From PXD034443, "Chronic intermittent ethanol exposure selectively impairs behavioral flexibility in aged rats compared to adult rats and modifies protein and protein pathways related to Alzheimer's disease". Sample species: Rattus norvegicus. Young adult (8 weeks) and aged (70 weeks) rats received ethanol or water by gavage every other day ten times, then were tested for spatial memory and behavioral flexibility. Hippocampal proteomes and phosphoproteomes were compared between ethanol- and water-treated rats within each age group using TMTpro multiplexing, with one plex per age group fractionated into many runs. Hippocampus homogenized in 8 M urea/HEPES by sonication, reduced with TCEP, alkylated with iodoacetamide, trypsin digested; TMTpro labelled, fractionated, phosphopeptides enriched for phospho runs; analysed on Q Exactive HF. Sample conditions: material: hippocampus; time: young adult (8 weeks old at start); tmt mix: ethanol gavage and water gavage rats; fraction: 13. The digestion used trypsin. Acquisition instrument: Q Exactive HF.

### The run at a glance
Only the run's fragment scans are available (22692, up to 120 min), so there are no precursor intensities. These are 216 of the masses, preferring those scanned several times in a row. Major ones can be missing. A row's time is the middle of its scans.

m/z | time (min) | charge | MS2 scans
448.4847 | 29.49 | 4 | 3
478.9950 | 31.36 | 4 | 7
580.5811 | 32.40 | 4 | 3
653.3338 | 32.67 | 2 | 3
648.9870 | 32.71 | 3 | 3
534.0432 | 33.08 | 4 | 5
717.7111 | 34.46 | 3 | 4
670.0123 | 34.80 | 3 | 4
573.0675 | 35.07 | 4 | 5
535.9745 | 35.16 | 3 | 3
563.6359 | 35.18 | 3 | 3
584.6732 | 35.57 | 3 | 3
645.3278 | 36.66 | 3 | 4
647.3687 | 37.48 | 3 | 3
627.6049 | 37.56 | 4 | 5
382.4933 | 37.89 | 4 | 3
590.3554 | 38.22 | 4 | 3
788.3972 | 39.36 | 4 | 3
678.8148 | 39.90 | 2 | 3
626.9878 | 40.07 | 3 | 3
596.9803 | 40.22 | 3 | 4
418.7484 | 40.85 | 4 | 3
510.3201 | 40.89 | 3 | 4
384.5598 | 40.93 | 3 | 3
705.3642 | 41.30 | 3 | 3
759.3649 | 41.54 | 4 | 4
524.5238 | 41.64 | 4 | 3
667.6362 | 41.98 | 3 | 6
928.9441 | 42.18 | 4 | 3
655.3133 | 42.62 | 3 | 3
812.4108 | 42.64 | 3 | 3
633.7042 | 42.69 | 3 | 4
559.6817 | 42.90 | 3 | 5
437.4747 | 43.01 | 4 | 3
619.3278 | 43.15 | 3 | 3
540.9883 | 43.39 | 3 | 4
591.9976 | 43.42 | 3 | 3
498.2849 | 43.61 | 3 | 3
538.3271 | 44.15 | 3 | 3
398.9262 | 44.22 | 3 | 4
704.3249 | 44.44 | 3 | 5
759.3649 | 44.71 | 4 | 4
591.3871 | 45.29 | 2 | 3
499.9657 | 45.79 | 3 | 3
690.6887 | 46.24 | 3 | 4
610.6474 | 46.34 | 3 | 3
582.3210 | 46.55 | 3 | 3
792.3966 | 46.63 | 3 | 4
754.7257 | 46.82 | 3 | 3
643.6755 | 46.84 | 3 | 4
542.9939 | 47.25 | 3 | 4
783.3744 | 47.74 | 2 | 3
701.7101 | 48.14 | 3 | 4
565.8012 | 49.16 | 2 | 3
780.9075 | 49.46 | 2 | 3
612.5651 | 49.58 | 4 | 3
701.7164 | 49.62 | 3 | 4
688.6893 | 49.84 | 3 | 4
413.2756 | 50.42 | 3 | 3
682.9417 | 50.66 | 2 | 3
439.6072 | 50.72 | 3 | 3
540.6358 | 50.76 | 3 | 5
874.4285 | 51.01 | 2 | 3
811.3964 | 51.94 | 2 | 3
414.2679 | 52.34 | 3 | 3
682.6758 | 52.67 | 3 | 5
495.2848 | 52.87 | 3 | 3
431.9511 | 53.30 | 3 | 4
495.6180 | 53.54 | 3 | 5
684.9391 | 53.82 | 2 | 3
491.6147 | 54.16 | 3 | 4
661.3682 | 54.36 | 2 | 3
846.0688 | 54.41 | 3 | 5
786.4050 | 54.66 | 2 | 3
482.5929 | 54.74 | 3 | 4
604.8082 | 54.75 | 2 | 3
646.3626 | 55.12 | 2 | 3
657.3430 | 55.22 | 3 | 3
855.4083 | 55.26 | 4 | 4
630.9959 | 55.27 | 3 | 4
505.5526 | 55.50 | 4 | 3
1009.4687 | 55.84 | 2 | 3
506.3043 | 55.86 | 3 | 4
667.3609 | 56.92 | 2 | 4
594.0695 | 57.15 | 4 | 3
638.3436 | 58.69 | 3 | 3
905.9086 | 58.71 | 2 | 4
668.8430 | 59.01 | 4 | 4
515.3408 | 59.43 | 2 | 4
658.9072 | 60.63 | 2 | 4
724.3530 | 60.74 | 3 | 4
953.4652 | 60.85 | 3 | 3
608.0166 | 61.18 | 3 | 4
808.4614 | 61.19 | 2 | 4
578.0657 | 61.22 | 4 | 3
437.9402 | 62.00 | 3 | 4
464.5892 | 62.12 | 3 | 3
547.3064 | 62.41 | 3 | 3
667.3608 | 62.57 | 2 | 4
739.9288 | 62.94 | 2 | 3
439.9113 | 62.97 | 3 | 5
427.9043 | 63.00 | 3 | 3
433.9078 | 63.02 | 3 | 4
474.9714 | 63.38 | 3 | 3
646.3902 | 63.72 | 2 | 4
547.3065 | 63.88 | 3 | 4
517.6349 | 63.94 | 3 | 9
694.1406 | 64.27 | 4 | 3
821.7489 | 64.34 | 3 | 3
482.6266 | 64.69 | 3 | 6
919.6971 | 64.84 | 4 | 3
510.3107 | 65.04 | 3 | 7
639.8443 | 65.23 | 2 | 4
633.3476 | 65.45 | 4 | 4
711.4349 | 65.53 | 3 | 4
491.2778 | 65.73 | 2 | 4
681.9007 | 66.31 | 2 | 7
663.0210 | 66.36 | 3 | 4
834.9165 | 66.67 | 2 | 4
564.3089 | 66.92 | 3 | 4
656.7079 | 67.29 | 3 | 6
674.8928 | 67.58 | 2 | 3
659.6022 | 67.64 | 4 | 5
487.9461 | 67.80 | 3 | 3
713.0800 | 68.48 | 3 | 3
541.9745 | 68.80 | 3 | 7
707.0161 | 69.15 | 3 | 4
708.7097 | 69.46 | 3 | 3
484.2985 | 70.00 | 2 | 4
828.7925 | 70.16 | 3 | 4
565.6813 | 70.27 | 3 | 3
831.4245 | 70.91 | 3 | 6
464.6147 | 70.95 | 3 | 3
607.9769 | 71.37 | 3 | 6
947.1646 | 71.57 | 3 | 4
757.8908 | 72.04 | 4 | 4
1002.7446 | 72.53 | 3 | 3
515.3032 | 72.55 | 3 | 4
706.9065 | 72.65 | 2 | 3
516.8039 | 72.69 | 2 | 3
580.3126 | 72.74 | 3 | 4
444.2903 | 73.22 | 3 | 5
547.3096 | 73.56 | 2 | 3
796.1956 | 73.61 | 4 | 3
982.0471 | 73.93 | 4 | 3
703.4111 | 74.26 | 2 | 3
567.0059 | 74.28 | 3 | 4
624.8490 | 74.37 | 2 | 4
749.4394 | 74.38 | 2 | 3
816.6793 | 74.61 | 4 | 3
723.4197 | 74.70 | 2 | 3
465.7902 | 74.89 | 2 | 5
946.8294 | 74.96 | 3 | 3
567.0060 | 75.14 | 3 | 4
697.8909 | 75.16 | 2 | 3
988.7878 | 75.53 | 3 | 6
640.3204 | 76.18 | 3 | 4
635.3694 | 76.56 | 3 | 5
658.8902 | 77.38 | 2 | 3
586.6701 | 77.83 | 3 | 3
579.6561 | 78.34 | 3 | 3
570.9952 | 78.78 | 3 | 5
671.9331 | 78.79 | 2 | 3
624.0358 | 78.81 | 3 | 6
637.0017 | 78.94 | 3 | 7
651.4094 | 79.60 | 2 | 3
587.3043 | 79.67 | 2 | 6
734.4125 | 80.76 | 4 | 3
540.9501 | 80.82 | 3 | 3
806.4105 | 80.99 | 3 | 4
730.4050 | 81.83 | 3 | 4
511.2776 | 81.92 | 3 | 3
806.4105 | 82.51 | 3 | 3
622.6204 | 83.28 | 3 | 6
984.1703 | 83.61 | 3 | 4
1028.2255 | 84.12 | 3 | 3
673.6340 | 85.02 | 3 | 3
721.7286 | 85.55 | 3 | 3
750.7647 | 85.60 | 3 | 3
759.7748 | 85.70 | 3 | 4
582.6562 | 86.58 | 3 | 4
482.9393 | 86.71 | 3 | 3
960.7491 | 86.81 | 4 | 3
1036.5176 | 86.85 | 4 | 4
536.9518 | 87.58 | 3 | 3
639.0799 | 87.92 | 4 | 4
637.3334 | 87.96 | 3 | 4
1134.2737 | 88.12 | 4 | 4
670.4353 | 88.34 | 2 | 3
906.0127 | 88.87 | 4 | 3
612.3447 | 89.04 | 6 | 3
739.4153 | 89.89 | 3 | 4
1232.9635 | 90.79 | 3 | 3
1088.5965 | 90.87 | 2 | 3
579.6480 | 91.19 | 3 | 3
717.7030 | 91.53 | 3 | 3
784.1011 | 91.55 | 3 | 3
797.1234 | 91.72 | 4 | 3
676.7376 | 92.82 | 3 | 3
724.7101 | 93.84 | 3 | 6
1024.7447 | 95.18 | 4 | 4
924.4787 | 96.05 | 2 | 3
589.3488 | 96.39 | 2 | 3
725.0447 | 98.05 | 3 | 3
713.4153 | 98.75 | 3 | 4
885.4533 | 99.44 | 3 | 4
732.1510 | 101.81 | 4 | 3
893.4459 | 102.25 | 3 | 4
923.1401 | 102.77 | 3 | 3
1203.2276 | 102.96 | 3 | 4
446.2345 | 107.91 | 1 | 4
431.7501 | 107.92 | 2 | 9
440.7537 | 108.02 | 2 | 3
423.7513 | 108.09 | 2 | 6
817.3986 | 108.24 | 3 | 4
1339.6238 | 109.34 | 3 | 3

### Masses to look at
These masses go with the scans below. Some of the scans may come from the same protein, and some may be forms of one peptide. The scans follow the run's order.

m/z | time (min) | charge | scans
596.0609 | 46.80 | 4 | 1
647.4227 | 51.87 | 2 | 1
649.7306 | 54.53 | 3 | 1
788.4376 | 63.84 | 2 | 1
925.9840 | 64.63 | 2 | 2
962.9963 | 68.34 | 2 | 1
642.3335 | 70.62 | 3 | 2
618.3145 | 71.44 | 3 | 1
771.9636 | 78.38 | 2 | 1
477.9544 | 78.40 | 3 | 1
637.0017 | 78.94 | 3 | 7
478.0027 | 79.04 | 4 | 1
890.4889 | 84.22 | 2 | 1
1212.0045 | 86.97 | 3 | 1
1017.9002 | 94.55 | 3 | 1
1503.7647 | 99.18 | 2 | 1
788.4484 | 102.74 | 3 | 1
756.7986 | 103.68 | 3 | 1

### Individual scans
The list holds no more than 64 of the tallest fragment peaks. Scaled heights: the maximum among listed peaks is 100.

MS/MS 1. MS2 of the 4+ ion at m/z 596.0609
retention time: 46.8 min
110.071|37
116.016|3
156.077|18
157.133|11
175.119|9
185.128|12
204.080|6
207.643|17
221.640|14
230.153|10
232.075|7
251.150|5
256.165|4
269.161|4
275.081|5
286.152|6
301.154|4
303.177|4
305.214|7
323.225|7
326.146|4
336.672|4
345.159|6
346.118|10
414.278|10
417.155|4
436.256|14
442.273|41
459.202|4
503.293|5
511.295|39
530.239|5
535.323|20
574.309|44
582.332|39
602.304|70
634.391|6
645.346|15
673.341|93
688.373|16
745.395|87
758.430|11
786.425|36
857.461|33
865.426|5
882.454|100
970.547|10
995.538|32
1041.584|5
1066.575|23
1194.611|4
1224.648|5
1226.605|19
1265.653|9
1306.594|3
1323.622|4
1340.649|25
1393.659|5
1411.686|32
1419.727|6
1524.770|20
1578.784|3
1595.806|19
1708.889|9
Likeliest peptide: (+304.21)-HC(+57.02)ALALANC(+57.02)ALHGGQTVQR
Confidence: 0.99
Peak labels: 175.119 is y1 | 303.177 is y2 | 503.293 is y4 | 688.373 is y6 | 745.395 is y7 | 882.454 is y8 | 995.538 is y9 | 1066.575 is y10 | 1226.605 is y11 | 1340.649 is y12 | 1411.686 is y13 | 1524.770 is y14 | 1595.806 is y15 | 1708.889 is y16 | 442.273 is b1 | 221.640 is b1^2 | 602.304 is b2 | 673.341 is b3 | 786.425 is b4 | 857.461 is b5 | 970.547 is b6 | 1041.584 is b7 | 286.152 is y2-NH3 | 865.426 is y8-NH3 | 1323.622 is y12-NH3 | 1578.784 is y15-NH3 | 414.278 is a1 | 574.309 is a2 | 645.346 is a3 | 758.430 is a4 | 157.133 is internal-AL-CO | 185.128 is internal-AL | 204.080 is internal-C(+57.02)A-CO | 232.075 is internal-C(+57.02)A | 251.150 is internal-LH | 256.165 is internal-ALA | 275.081 is internal-NC(+57.02) | 345.159 is internal-C(+57.02)AL | 346.118 is internal-ANC(+57.02) | 417.155 is internal-ANC(+57.02)A | 459.202 is internal-LANC(+57.02) | 110.071 is imm. H | 305.214 is whole tag

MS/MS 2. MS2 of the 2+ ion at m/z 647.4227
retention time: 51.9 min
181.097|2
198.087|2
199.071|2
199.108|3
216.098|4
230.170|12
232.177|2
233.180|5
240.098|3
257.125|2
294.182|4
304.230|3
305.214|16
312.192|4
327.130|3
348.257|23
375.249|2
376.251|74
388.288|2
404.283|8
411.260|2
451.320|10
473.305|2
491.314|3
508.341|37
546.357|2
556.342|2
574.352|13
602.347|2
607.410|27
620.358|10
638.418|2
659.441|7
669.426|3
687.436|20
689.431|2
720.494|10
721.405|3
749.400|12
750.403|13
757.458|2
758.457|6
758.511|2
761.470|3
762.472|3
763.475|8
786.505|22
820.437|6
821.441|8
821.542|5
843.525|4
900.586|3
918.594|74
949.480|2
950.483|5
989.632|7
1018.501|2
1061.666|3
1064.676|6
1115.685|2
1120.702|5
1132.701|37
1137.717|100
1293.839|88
Likeliest peptide: (+304.21)-APTIVGK(+304.21)
Confidence: 0.99
Peak labels: 451.320 is y1 | 508.341 is y2 | 607.410 is y3 | 720.494 is y4 | 821.542 is y5 | 918.594 is y6 | 376.251 is b1 | 473.305 is b2 | 574.352 is b3 | 687.436 is b4 | 786.505 is b5 | 843.525 is b6 | 491.314 is y2-NH3 | 900.586 is y6-H2O | 556.342 is b3-H2O | 669.426 is b4-H2O | 348.257 is a1 | 546.357 is a3 | 659.441 is a4 | 758.511 is a5 | 638.418 is p-H2O^2 | 1293.839 is p | 181.097 is internal-PT-H2O | 199.108 is internal-PT | 294.182 is internal-PTI-H2O | 312.192 is internal-PTI | 411.260 is internal-PTIV | 305.214 is whole tag

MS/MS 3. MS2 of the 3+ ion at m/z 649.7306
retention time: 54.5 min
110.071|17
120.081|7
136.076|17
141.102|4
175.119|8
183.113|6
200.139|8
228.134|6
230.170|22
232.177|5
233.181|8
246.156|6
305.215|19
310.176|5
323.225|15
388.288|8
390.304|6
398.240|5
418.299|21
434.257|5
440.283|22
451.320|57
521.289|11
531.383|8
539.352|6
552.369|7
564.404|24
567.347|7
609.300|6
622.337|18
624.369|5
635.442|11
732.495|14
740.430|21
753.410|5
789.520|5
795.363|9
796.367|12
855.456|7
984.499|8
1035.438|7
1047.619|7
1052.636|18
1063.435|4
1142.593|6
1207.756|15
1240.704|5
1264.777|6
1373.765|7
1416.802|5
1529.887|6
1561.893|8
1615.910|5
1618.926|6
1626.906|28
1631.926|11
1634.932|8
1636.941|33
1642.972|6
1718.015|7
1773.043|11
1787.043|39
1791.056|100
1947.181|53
Likeliest peptide: (+304.21)-LLK(+304.21)EDGMTK(+304.21)
Confidence: 0.99
Peak labels: 451.320 is y1 | 552.369 is y2 | 740.430 is y4 | 855.456 is y5 | 984.499 is y6 | 1416.802 is y7 | 1529.887 is y8 | 418.299 is b1 | 531.383 is b2 | 1207.756 is b5 | 1264.777 is b6 | 390.304 is a1 | 1947.181 is p | 305.215 is whole tag

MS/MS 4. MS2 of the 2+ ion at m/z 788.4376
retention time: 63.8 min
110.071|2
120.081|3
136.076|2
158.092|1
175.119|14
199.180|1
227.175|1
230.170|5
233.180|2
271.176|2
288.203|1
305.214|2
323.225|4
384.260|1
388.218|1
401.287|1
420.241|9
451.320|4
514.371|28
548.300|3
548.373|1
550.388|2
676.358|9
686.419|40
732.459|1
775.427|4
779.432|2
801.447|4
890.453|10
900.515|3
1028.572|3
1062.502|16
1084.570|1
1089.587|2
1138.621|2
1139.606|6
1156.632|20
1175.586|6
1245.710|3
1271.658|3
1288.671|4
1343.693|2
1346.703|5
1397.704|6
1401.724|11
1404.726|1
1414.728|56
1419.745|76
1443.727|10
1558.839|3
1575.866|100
Likeliest peptide: (+304.21)-DQQVDGDLLLR
Confidence: 0.99
Peak labels: 175.119 is y1 | 288.203 is y2 | 401.287 is y3 | 514.371 is y4 | 686.419 is y6 | 801.447 is y7 | 900.515 is y8 | 1028.572 is y9 | 1156.632 is y10 | 420.241 is b1 | 548.300 is b2 | 676.358 is b3 | 775.427 is b4 | 890.453 is b5 | 1062.502 is b7 | 1175.586 is b8 | 1288.671 is b9 | 158.092 is y1-NH3 | 271.176 is y2-NH3 | 384.260 is y3-NH3 | 1138.621 is y10-H2O | 1139.606 is y10-NH3 | 779.432 is p-H2O^2 | 1575.866 is p | 305.214 is whole tag

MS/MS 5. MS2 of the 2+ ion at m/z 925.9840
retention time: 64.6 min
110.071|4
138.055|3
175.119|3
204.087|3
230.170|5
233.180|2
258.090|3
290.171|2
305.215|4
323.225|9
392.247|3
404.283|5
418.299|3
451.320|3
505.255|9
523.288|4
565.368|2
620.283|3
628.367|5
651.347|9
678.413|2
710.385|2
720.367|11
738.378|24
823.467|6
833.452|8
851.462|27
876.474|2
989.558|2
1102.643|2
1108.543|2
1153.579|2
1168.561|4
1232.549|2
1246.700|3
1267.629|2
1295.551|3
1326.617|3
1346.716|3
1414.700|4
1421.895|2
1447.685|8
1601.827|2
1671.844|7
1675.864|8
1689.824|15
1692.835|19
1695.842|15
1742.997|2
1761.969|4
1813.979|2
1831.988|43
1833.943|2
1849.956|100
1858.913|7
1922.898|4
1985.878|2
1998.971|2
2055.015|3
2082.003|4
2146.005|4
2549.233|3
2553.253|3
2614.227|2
Likeliest peptide: (+304.21)-VSEQQLLEDC(+57.02)GIR
Confidence: 0.90
Peak labels: 175.119 is y1 | 505.255 is y4 | 620.283 is y5 | 1447.685 is y12 | 404.283 is b1 | 876.474 is b5 | 989.558 is b6 | 1102.643 is b7 | 1346.716 is b9 | 305.215 is whole tag

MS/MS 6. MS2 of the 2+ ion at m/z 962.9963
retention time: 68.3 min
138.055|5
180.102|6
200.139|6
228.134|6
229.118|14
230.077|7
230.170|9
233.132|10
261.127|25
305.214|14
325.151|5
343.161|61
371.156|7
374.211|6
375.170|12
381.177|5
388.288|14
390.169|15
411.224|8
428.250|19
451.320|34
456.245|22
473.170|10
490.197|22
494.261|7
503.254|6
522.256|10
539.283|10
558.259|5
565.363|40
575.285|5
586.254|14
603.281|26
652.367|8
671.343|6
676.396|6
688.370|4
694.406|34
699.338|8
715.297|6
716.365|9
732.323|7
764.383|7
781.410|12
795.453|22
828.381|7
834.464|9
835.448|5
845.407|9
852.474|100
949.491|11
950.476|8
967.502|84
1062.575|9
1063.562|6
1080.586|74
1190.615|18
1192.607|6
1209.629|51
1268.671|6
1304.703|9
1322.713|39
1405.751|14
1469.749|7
Likeliest peptide: LDNLM(+15.99)LELDGTENK(+304.21)
Confidence: 0.99
Peak labels: 451.320 is y1 | 565.363 is y2 | 694.406 is y3 | 795.453 is y4 | 852.474 is y5 | 967.502 is y6 | 1080.586 is y7 | 1209.629 is y8 | 1322.713 is y9 | 1469.749 is y10 | 229.118 is b2 | 343.161 is b3 | 456.245 is b4 | 603.281 is b5 | 716.365 is b6 | 845.407 is b7 | 676.396 is y3-H2O | 834.464 is y5-H2O | 835.448 is y5-NH3 | 949.491 is y6-H2O | 950.476 is y6-NH3 | 1062.575 is y7-H2O | 1063.562 is y7-NH3 | 1192.607 is y8-NH3 | 1304.703 is y9-H2O | 1405.751 is y10-CH4SO | 325.151 is b3-H2O | 539.283 is b5-CH4SO | 586.254 is b5-NH3 | 652.367 is b6-CH4SO | 699.338 is b6-NH3 | 781.410 is b7-CH4SO | 828.381 is b7-NH3 | 428.250 is a4 | 575.285 is a5 | 688.370 is a6 | 200.139 is internal-NL-CO | 228.134 is internal-NL | 230.077 is internal-DN | 233.132 is internal-LM(+15.99)-CO | 261.127 is internal-LM(+15.99) | 374.211 is internal-LM(+15.99)L | 375.170 is internal-NLM(+15.99) | 390.169 is internal-M(+15.99)LE | 490.197 is internal-DNLM(+15.99) | 503.254 is internal-LM(+15.99)LE | 305.214 is whole tag

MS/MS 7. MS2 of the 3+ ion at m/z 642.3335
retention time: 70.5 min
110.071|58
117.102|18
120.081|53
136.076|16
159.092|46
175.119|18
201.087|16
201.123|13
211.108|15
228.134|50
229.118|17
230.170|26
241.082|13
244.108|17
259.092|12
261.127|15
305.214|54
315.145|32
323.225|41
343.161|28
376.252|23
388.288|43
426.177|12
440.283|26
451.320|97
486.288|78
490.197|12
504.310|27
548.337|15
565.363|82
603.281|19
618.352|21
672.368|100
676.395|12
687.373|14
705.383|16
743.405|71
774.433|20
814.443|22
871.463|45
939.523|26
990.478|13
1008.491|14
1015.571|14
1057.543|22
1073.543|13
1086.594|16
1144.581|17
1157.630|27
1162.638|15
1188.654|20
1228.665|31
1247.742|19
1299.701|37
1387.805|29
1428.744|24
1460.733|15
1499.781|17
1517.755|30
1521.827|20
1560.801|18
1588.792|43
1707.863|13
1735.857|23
Same neutral mass as scan 6, in a different charge state, but 2 min later. Recurring here: scan 6's b2, b3, b5, y1 and y2.
Likeliest peptide: LDNLM(+15.99)LELDGTENK(+304.21)
Confidence: 0.80
Peak labels: 451.320 is y1 | 565.363 is y2 | 229.118 is b2 | 343.161 is b3 | 603.281 is b5 | 548.337 is y2-NH3 | 676.395 is y3-H2O | 211.108 is b2-H2O | 201.123 is a2 | 305.214 is whole tag

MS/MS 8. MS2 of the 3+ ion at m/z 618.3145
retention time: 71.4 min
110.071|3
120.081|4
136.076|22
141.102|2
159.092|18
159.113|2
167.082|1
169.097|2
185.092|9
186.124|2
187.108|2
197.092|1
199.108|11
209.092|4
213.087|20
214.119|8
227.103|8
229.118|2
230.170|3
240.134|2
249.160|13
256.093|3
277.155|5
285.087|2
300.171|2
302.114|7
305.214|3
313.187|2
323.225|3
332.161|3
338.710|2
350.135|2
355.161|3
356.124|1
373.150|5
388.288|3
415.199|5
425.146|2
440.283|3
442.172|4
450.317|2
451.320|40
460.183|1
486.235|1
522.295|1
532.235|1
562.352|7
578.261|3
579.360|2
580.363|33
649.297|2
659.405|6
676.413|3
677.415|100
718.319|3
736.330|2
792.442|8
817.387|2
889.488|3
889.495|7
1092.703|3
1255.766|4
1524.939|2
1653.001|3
Likeliest peptide: YLWDASVEPDPEK(+304.21)
Confidence: 0.99
Peak labels: 451.320 is y1 | 580.363 is y2 | 677.415 is y3 | 792.442 is y4 | 889.495 is y5 | 277.155 is b2 | 578.261 is b4 | 649.297 is b5 | 736.330 is b6 | 562.352 is y2-H2O | 659.405 is y3-H2O | 718.319 is b6-H2O | 817.387 is b7-H2O | 249.160 is a2 | 159.113 is internal-SV-CO | 169.097 is internal-SV-H2O | 185.092 is internal-PD-CO | 187.108 is internal-SV | 199.108 is internal-EP-CO | 209.092 is internal-EP-H2O | 213.087 is internal-PD | 227.103 is internal-EP | 229.118 is internal-VE | 300.171 is internal-LW | 302.114 is internal-WD | 373.150 is internal-WDA | 415.199 is internal-LWD | 460.183 is internal-WDAS | 486.235 is internal-LWDA | 136.076 is imm. Y | 159.092 is imm. W | 305.214 is whole tag

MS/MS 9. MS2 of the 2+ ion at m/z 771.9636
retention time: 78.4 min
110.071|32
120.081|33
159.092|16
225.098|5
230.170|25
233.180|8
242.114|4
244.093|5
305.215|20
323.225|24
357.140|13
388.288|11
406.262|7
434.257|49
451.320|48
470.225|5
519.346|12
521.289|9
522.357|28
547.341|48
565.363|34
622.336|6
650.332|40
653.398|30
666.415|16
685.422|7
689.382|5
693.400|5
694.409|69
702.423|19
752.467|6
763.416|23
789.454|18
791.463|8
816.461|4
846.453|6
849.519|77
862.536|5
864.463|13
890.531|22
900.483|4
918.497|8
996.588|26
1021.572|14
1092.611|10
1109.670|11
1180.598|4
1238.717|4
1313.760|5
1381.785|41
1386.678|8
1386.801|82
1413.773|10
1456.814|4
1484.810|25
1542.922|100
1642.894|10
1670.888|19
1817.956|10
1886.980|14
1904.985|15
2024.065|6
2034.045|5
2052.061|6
Likeliest peptide: (+304.21)-EIFPVMAK(+304.21)
Confidence: 0.99
Peak labels: 451.320 is y1 | 522.357 is y2 | 653.398 is y3 | 752.467 is y4 | 849.519 is y5 | 996.588 is y6 | 1109.670 is y7 | 434.257 is b1 | 547.341 is b2 | 694.409 is b3 | 791.463 is b4 | 890.531 is b5 | 1021.572 is b6 | 1092.611 is b7 | 406.262 is a1 | 519.346 is a2 | 666.415 is a3 | 862.536 is a5 | 1542.922 is p | 120.081 is imm. F | 305.215 is whole tag

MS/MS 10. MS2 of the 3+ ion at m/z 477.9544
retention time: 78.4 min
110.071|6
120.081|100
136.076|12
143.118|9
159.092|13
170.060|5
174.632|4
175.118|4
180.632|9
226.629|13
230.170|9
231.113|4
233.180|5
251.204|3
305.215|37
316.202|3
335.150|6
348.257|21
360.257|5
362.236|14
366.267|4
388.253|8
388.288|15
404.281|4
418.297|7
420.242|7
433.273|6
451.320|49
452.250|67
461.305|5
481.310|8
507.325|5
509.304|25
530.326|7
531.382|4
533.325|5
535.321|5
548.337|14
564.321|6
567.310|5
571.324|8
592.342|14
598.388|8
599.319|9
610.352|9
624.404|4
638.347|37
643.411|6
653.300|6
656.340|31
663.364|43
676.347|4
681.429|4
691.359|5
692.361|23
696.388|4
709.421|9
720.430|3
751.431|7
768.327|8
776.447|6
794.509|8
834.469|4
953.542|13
Likeliest peptide: (+304.21)-GFELT(-18.01)FK(+304.21)
Confidence: 0.90
Peak labels: 451.320 is y1 | 598.388 is y2 | 681.429 is y3 | 794.509 is y4 | 362.236 is b1 | 509.304 is b2 | 638.347 is b3 | 751.431 is b4 | 834.469 is b5 | 481.310 is a2 | 610.352 is a3 | 120.081 is imm. F | 305.215 is whole tag

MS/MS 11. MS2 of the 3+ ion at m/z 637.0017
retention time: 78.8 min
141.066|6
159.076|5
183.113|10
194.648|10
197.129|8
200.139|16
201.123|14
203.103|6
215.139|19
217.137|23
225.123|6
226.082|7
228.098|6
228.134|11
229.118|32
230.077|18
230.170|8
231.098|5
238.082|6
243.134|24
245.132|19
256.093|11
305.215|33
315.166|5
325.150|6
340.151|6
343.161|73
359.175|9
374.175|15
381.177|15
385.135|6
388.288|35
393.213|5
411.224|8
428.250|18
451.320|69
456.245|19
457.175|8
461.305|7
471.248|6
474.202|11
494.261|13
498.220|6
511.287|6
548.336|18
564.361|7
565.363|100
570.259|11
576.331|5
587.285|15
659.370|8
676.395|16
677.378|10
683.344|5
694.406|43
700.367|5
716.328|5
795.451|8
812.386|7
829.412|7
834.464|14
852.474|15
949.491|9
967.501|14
Relative to scan 6, the neutral mass is about 15.99 Da lighter. Shared peaks include that scan's b3, b4, y1, y2, y3, y4, y5 and y6. Moved by the same mass: that scan's b5 to 587.285, b6 to 700.367, b7 to 829.412.
Likeliest peptide: LDNLMLELDGTENK(+304.21)
Confidence: 0.99
Peak labels: 451.320 is y1 | 565.363 is y2 | 694.406 is y3 | 795.451 is y4 | 852.474 is y5 | 967.501 is y6 | 229.118 is b2 | 343.161 is b3 | 456.245 is b4 | 587.285 is b5 | 700.367 is b6 | 829.412 is b7 | 548.336 is y2-NH3 | 676.395 is y3-H2O | 677.378 is y3-NH3 | 834.464 is y5-H2O | 949.491 is y6-H2O | 325.150 is b3-H2O | 570.259 is b5-NH3 | 683.344 is b6-NH3 | 812.386 is b7-NH3 | 201.123 is a2 | 315.166 is a3 | 428.250 is a4 | 141.066 is internal-GT-H2O | 159.076 is internal-GT | 200.139 is internal-NL-CO | 203.103 is internal-TE-CO | 215.139 is internal-LE-CO | 217.137 is internal-LM-CO | 225.123 is internal-LE-H2O | 228.134 is internal-NL | 230.077 is internal-DN | 231.098 is internal-TE | 243.134 is internal-LE | 245.132 is internal-LM | 359.175 is internal-NLM | 374.175 is internal-MLE | 471.248 is internal-LELD | 474.202 is internal-DNLM | 305.215 is whole tag

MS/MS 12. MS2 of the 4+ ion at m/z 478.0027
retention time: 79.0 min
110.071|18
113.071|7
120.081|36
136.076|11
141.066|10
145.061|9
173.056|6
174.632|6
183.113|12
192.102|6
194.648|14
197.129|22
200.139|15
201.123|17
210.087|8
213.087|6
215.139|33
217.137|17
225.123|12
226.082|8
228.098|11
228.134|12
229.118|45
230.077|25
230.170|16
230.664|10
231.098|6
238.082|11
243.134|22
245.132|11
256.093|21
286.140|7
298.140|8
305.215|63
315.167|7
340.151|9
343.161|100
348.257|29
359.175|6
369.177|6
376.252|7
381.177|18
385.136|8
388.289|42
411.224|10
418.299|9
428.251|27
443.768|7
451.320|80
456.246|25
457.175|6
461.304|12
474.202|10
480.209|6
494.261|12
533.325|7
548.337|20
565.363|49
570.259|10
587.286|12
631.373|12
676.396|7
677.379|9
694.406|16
Same neutral mass as scan 11, in a different charge state and at about the same time. The peaks in common include that scan's b2, b3, b4, b5, y1, y2 and y3.
Likeliest peptide: LDNLMLELDGTENK(+304.21)
Confidence: 0.99
Peak labels: 451.320 is y1 | 565.363 is y2 | 694.406 is y3 | 229.118 is b2 | 343.161 is b3 | 456.246 is b4 | 587.286 is b5 | 548.337 is y2-NH3 | 676.396 is y3-H2O | 677.379 is y3-NH3 | 570.259 is b5-NH3 | 201.123 is a2 | 315.167 is a3 | 428.251 is a4 | 286.140 is internal-LDG | 359.175 is internal-NLM | 474.202 is internal-DNLM | 305.215 is whole tag

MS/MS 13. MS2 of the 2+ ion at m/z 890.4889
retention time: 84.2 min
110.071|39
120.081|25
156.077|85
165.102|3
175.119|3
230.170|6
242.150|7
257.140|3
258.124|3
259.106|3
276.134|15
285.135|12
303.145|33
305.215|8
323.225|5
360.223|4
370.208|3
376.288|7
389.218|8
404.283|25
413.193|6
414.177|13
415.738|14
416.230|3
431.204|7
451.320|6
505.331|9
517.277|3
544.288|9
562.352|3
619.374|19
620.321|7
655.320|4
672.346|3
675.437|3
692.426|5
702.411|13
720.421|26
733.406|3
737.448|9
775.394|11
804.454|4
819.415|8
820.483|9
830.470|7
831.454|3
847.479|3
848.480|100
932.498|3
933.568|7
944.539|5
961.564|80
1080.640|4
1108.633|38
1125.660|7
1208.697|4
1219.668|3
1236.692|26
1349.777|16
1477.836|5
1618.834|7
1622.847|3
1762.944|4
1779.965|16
Likeliest peptide: (+304.21)-VTNTQIFQLQFH
Confidence: 0.99
Peak labels: 156.077 is y1 | 303.145 is y2 | 431.204 is y3 | 544.288 is y4 | 672.346 is y5 | 819.415 is y6 | 932.498 is y7 | 404.283 is b1 | 505.331 is b2 | 619.374 is b3 | 720.421 is b4 | 848.480 is b5 | 961.564 is b6 | 1108.633 is b7 | 1236.692 is b8 | 1349.777 is b9 | 1477.836 is b10 | 285.135 is y2-H2O | 413.193 is y3-H2O | 414.177 is y3-NH3 | 655.320 is y5-NH3 | 702.411 is b4-H2O | 830.470 is b5-H2O | 831.454 is b5-NH3 | 944.539 is b6-NH3 | 1219.668 is b8-NH3 | 376.288 is a1 | 692.426 is a4 | 820.483 is a5 | 933.568 is a6 | 1080.640 is a7 | 1208.697 is a8 | 1779.965 is p | 242.150 is internal-QI | 276.134 is internal-FQ | 370.208 is internal-QLQ | 389.218 is internal-QIF | 517.277 is internal-QIFQ | 110.071 is imm. H | 120.081 is imm. F | 305.215 is whole tag

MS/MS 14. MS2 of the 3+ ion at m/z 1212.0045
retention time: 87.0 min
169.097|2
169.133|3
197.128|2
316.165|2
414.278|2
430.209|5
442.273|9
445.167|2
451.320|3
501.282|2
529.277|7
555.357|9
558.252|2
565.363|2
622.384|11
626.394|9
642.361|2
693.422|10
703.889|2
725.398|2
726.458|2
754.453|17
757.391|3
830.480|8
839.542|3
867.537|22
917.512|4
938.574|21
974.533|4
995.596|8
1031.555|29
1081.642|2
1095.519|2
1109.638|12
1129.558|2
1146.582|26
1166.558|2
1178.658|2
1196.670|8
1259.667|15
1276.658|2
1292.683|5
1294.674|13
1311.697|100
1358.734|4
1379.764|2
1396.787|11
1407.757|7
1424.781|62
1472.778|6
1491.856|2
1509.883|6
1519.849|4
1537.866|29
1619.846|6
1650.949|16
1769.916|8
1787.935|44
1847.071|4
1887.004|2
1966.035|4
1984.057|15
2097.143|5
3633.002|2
Likeliest peptide: (+304.21)-HIAQLAGNSDLILPVPAFNVIN(+0.98)GGSHAGNK(+304.21)
Confidence: 0.99
Peak labels: 451.320 is y1 | 565.363 is y2 | 622.384 is y3 | 693.422 is y4 | 830.480 is y5 | 917.512 is y6 | 974.533 is y7 | 1031.555 is y8 | 1146.582 is y9 | 1259.667 is y10 | 1358.734 is y11 | 1472.778 is y12 | 1619.846 is y13 | 1787.935 is y15 | 1887.004 is y16 | 1984.057 is y17 | 2097.143 is y18 | 442.273 is b1 | 555.357 is b2 | 626.394 is b3 | 754.453 is b4 | 867.537 is b5 | 938.574 is b6 | 995.596 is b7 | 1109.638 is b8 | 1196.670 is b9 | 1311.697 is b10 | 1424.781 is b11 | 1537.866 is b12 | 1650.949 is b13 | 1847.071 is b15 | 1129.558 is y9-NH3 | 1769.916 is y15-H2O | 1966.035 is y17-H2O | 1178.658 is b9-H2O | 1294.674 is b10-NH3 | 1407.757 is b11-NH3 | 703.889 is b11-H2O^2 | 1519.849 is b12-H2O | 414.278 is a1 | 726.458 is a4 | 839.542 is a5 | 1081.642 is a8 | 1396.787 is a11 | 169.097 is internal-PA | 169.133 is internal-PV-CO | 197.128 is internal-PV | 316.165 is internal-PAF | 430.209 is internal-PAFN | 529.277 is internal-PAFNV | 642.361 is internal-PAFNVI

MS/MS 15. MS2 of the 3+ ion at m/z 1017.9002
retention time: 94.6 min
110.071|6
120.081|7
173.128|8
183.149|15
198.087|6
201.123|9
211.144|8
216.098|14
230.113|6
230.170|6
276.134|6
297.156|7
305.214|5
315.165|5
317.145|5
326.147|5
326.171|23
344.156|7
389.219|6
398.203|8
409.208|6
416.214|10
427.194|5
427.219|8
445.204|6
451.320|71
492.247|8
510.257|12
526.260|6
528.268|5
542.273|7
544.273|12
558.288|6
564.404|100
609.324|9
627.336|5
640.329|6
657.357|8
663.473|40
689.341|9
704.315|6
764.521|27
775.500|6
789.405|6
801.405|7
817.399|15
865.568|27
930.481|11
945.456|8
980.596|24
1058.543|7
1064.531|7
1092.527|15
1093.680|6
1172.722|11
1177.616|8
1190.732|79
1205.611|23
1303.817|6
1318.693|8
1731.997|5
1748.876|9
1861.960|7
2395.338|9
Likeliest peptide: VTNTQIFQLQFHSGFIPLDTTVLK(+304.21)
Confidence: 0.99
Peak labels: 451.320 is y1 | 564.404 is y2 | 663.473 is y3 | 764.521 is y4 | 865.568 is y5 | 980.596 is y6 | 1093.680 is y7 | 1190.732 is y8 | 1303.817 is y9 | 1731.997 is y13 | 2395.338 is y18 | 201.123 is b2 | 315.165 is b3 | 416.214 is b4 | 544.273 is b5 | 657.357 is b6 | 801.405 is b14^2 | 1748.876 is b15 | 1861.960 is b16 | 1172.722 is y8-H2O | 297.156 is b3-H2O | 398.203 is b4-H2O | 526.260 is b5-H2O | 640.329 is b6-NH3 | 173.128 is a2 | 183.149 is internal-IP-CO | 198.087 is internal-TN-H2O | 211.144 is internal-IP | 216.098 is internal-TN | 230.113 is internal-TQ | 276.134 is internal-FQ | 317.145 is internal-TNT | 326.147 is internal-NTQ-H2O | 326.171 is internal-PLD | 344.156 is internal-NTQ | 389.219 is internal-QIF | 427.219 is internal-PLDT | 445.204 is internal-TNTQ | 528.268 is internal-PLDTT | 627.336 is internal-PLDTTV | 110.071 is imm. H | 120.081 is imm. F | 305.214 is whole tag

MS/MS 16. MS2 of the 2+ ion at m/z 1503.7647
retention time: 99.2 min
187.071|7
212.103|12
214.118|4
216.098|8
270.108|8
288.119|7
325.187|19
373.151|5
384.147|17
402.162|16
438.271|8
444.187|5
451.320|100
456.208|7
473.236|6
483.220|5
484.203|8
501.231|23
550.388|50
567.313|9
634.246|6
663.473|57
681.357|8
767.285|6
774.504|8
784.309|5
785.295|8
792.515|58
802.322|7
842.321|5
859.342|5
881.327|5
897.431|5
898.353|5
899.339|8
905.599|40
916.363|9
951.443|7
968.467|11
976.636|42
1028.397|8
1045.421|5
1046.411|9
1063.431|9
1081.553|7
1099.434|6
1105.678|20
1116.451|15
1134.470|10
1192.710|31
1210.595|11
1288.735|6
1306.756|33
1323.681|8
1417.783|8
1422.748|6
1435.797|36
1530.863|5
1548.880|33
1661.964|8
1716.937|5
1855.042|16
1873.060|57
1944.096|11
Likeliest peptide: DATNVGDEGGFAPNILENSEALELVK(+304.21)
Confidence: 0.99
Peak labels: 451.320 is y1 | 550.388 is y2 | 663.473 is y3 | 792.515 is y4 | 905.599 is y5 | 976.636 is y6 | 1105.678 is y7 | 1192.710 is y8 | 1306.756 is y9 | 1435.797 is y10 | 1548.880 is y11 | 1661.964 is y12 | 1873.060 is y14 | 1944.096 is y15 | 187.071 is b2 | 288.119 is b3 | 402.162 is b4 | 501.231 is b5 | 802.322 is b8 | 859.342 is b9 | 916.363 is b10 | 1063.431 is b11 | 1134.470 is b12 | 774.504 is y4-H2O | 1288.735 is y9-H2O | 1417.783 is y10-H2O | 1530.863 is y11-H2O | 1855.042 is y14-H2O | 270.108 is b3-H2O | 384.147 is b4-H2O | 483.220 is b5-H2O | 484.203 is b5-NH3 | 784.309 is b8-H2O | 785.295 is b8-NH3 | 842.321 is b9-NH3 | 898.353 is b10-H2O | 899.339 is b10-NH3 | 1045.421 is b11-H2O | 1046.411 is b11-NH3 | 1116.451 is b12-H2O | 473.236 is a5 | 212.103 is internal-PN | 214.118 is internal-NV | 216.098 is internal-TN | 325.187 is internal-PNI | 438.271 is internal-PNIL | 567.313 is internal-PNILE | 681.357 is internal-PNILEN

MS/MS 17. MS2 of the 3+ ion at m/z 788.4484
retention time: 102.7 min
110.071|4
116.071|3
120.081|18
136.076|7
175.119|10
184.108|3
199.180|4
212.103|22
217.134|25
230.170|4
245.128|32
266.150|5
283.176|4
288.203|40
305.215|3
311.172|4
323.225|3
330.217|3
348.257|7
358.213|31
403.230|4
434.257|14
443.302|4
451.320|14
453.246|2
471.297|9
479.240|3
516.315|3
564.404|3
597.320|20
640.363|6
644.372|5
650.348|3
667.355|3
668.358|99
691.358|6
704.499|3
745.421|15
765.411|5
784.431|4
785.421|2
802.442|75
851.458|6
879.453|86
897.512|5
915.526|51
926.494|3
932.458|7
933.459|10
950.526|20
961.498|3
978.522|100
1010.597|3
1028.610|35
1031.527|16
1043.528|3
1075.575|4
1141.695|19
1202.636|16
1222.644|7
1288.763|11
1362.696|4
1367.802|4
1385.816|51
Likeliest peptide: (+304.21)-EYAPNVPFLLIGTQIDLR
Confidence: 0.99
Peak labels: 175.119 is y1 | 288.203 is y2 | 403.230 is y3 | 516.315 is y4 | 644.372 is y5 | 745.421 is y6 | 802.442 is y7 | 915.526 is y8 | 1028.610 is y9 | 1141.695 is y10 | 1288.763 is y11 | 1385.816 is y12 | 434.257 is b1 | 597.320 is b2 | 668.358 is b3 | 765.411 is b4 | 879.453 is b5 | 978.522 is b6 | 1075.575 is b7 | 1222.644 is b8 | 784.431 is y7-H2O | 785.421 is y7-NH3 | 897.512 is y8-H2O | 1010.597 is y9-H2O | 1367.802 is y12-H2O | 650.348 is b3-H2O | 961.498 is b6-NH3 | 640.363 is a3 | 851.458 is a5 | 950.526 is a6 | 184.108 is internal-PN-CO | 212.103 is internal-PN | 217.134 is internal-PF-CO | 245.128 is internal-PF | 311.172 is internal-PNV | 358.213 is internal-PFL | 471.297 is internal-PFLL | 120.081 is imm. F | 136.076 is imm. Y | 305.215 is whole tag

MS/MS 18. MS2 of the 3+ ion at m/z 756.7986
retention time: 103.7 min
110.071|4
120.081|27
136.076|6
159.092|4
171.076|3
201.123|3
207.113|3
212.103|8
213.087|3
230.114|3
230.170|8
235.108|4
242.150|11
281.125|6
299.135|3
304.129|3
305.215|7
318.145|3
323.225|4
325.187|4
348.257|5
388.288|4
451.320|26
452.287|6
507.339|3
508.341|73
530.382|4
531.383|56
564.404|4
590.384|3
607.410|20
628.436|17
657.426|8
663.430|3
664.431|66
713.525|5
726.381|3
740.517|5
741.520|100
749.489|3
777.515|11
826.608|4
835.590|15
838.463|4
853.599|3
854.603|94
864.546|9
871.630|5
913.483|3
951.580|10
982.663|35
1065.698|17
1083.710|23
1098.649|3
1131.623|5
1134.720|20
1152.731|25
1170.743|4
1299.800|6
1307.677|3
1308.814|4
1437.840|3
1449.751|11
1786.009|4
Likeliest peptide: (+304.21)-LLPLLQTSFSSLGVGK(+304.21)
Confidence: 0.99
Peak labels: 451.320 is y1 | 508.341 is y2 | 607.410 is y3 | 664.431 is y4 | 777.515 is y5 | 864.546 is y6 | 951.580 is y7 | 1098.649 is y8 | 531.383 is b2 | 628.436 is b3 | 741.520 is b4 | 854.603 is b5 | 982.663 is b6 | 1083.710 is b7 | 1170.743 is b8 | 590.384 is y3-NH3 | 1065.698 is b7-H2O | 1152.731 is b8-H2O | 1299.800 is b9-H2O | 713.525 is a4 | 826.608 is a5 | 201.123 is internal-SL | 207.113 is internal-SF-CO | 212.103 is internal-QT-H2O | 230.114 is internal-QT | 235.108 is internal-SF | 242.150 is internal-LQ | 452.287 is internal-PLLQ | 120.081 is imm. F | 305.215 is whole tag

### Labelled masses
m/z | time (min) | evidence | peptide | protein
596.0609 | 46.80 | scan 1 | (+304.21)-HC(+57.02)ALALANC(+57.02)ALHGGQTVQR | Sarm1
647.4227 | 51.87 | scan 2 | (+304.21)-APTIVGK(+304.21) | Ddost
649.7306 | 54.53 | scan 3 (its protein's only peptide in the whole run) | (+304.21)-LLK(+304.21)EDGMTK(+304.21) | Zfyve9 (rests on one peptide)
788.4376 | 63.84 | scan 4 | (+304.21)-DQQVDGDLLLR | Sarm1
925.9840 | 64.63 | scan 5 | (+304.21)-VSEQQLLEDC(+57.02)GIR | Sarm1
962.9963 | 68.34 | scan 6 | LDNLM(+15.99)LELDGTENK(+304.21) | Eno2
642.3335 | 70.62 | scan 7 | LDNLM(+15.99)LELDGTENK(+304.21) (uncertain) | Eno2, if the peptide is right
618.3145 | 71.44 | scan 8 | YLWDASVEPDPEK(+304.21) | Ndufb7
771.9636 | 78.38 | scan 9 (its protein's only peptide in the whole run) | (+304.21)-EIFPVMAK(+304.21) | Gmppb (rests on one peptide)
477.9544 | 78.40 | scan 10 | (+304.21)-GFELT(-18.01)FK(+304.21) | Ddost
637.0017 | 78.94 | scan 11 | LDNLMLELDGTENK(+304.21) | Eno2
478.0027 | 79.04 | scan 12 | LDNLMLELDGTENK(+304.21) | Eno2
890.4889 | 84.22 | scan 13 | (+304.21)-VTNTQIFQLQFH | Dnajc6
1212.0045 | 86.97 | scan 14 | (+304.21)-HIAQLAGNSDLILPVPAFNVIN(+0.98)GGSHAGNK(+304.21) | Eno2
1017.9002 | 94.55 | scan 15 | VTNTQIFQLQFHSGFIPLDTTVLK(+304.21) | Dnajc6
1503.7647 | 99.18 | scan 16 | DATNVGDEGGFAPNILENSEALELVK(+304.21) | Eno2
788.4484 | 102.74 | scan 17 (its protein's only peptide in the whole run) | (+304.21)-EYAPNVPFLLIGTQIDLR | Rhoq (rests on one peptide)
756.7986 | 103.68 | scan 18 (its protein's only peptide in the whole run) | (+304.21)-LLPLLQTSFSSLGVGK(+304.21) | Spata18 (rests on one peptide)

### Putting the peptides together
- Scans 1, 4 and 5: 3 peptides of NAD(+) hydrolase SARM1 (Sarm1, D3ZUM2). These scans cover residues 225-243, 435-445 and 518-530 of its 724 residues.
- Scans 2 and 10: 2 peptides of Dolichyl-diphosphooligosaccharide--protein glycosyltransferase 48 kDa subunit (Ddost, Q641Y0). These scans cover residues 56-62 and 168-174 of its 441 residues.
- Scans 6, 11, 12, 14 and 16: 3 peptides of Gamma-enolase (Eno2, P07323). These scans cover residues 90-103, 133-162 and 203-228 of its 434 residues. Scan 7 may belong here too.
- Scans 13 and 15: 2 peptides of Auxilin (Dnajc6, A0A8I6AMT9). These scans cover residues 370-393 of its 968 residues.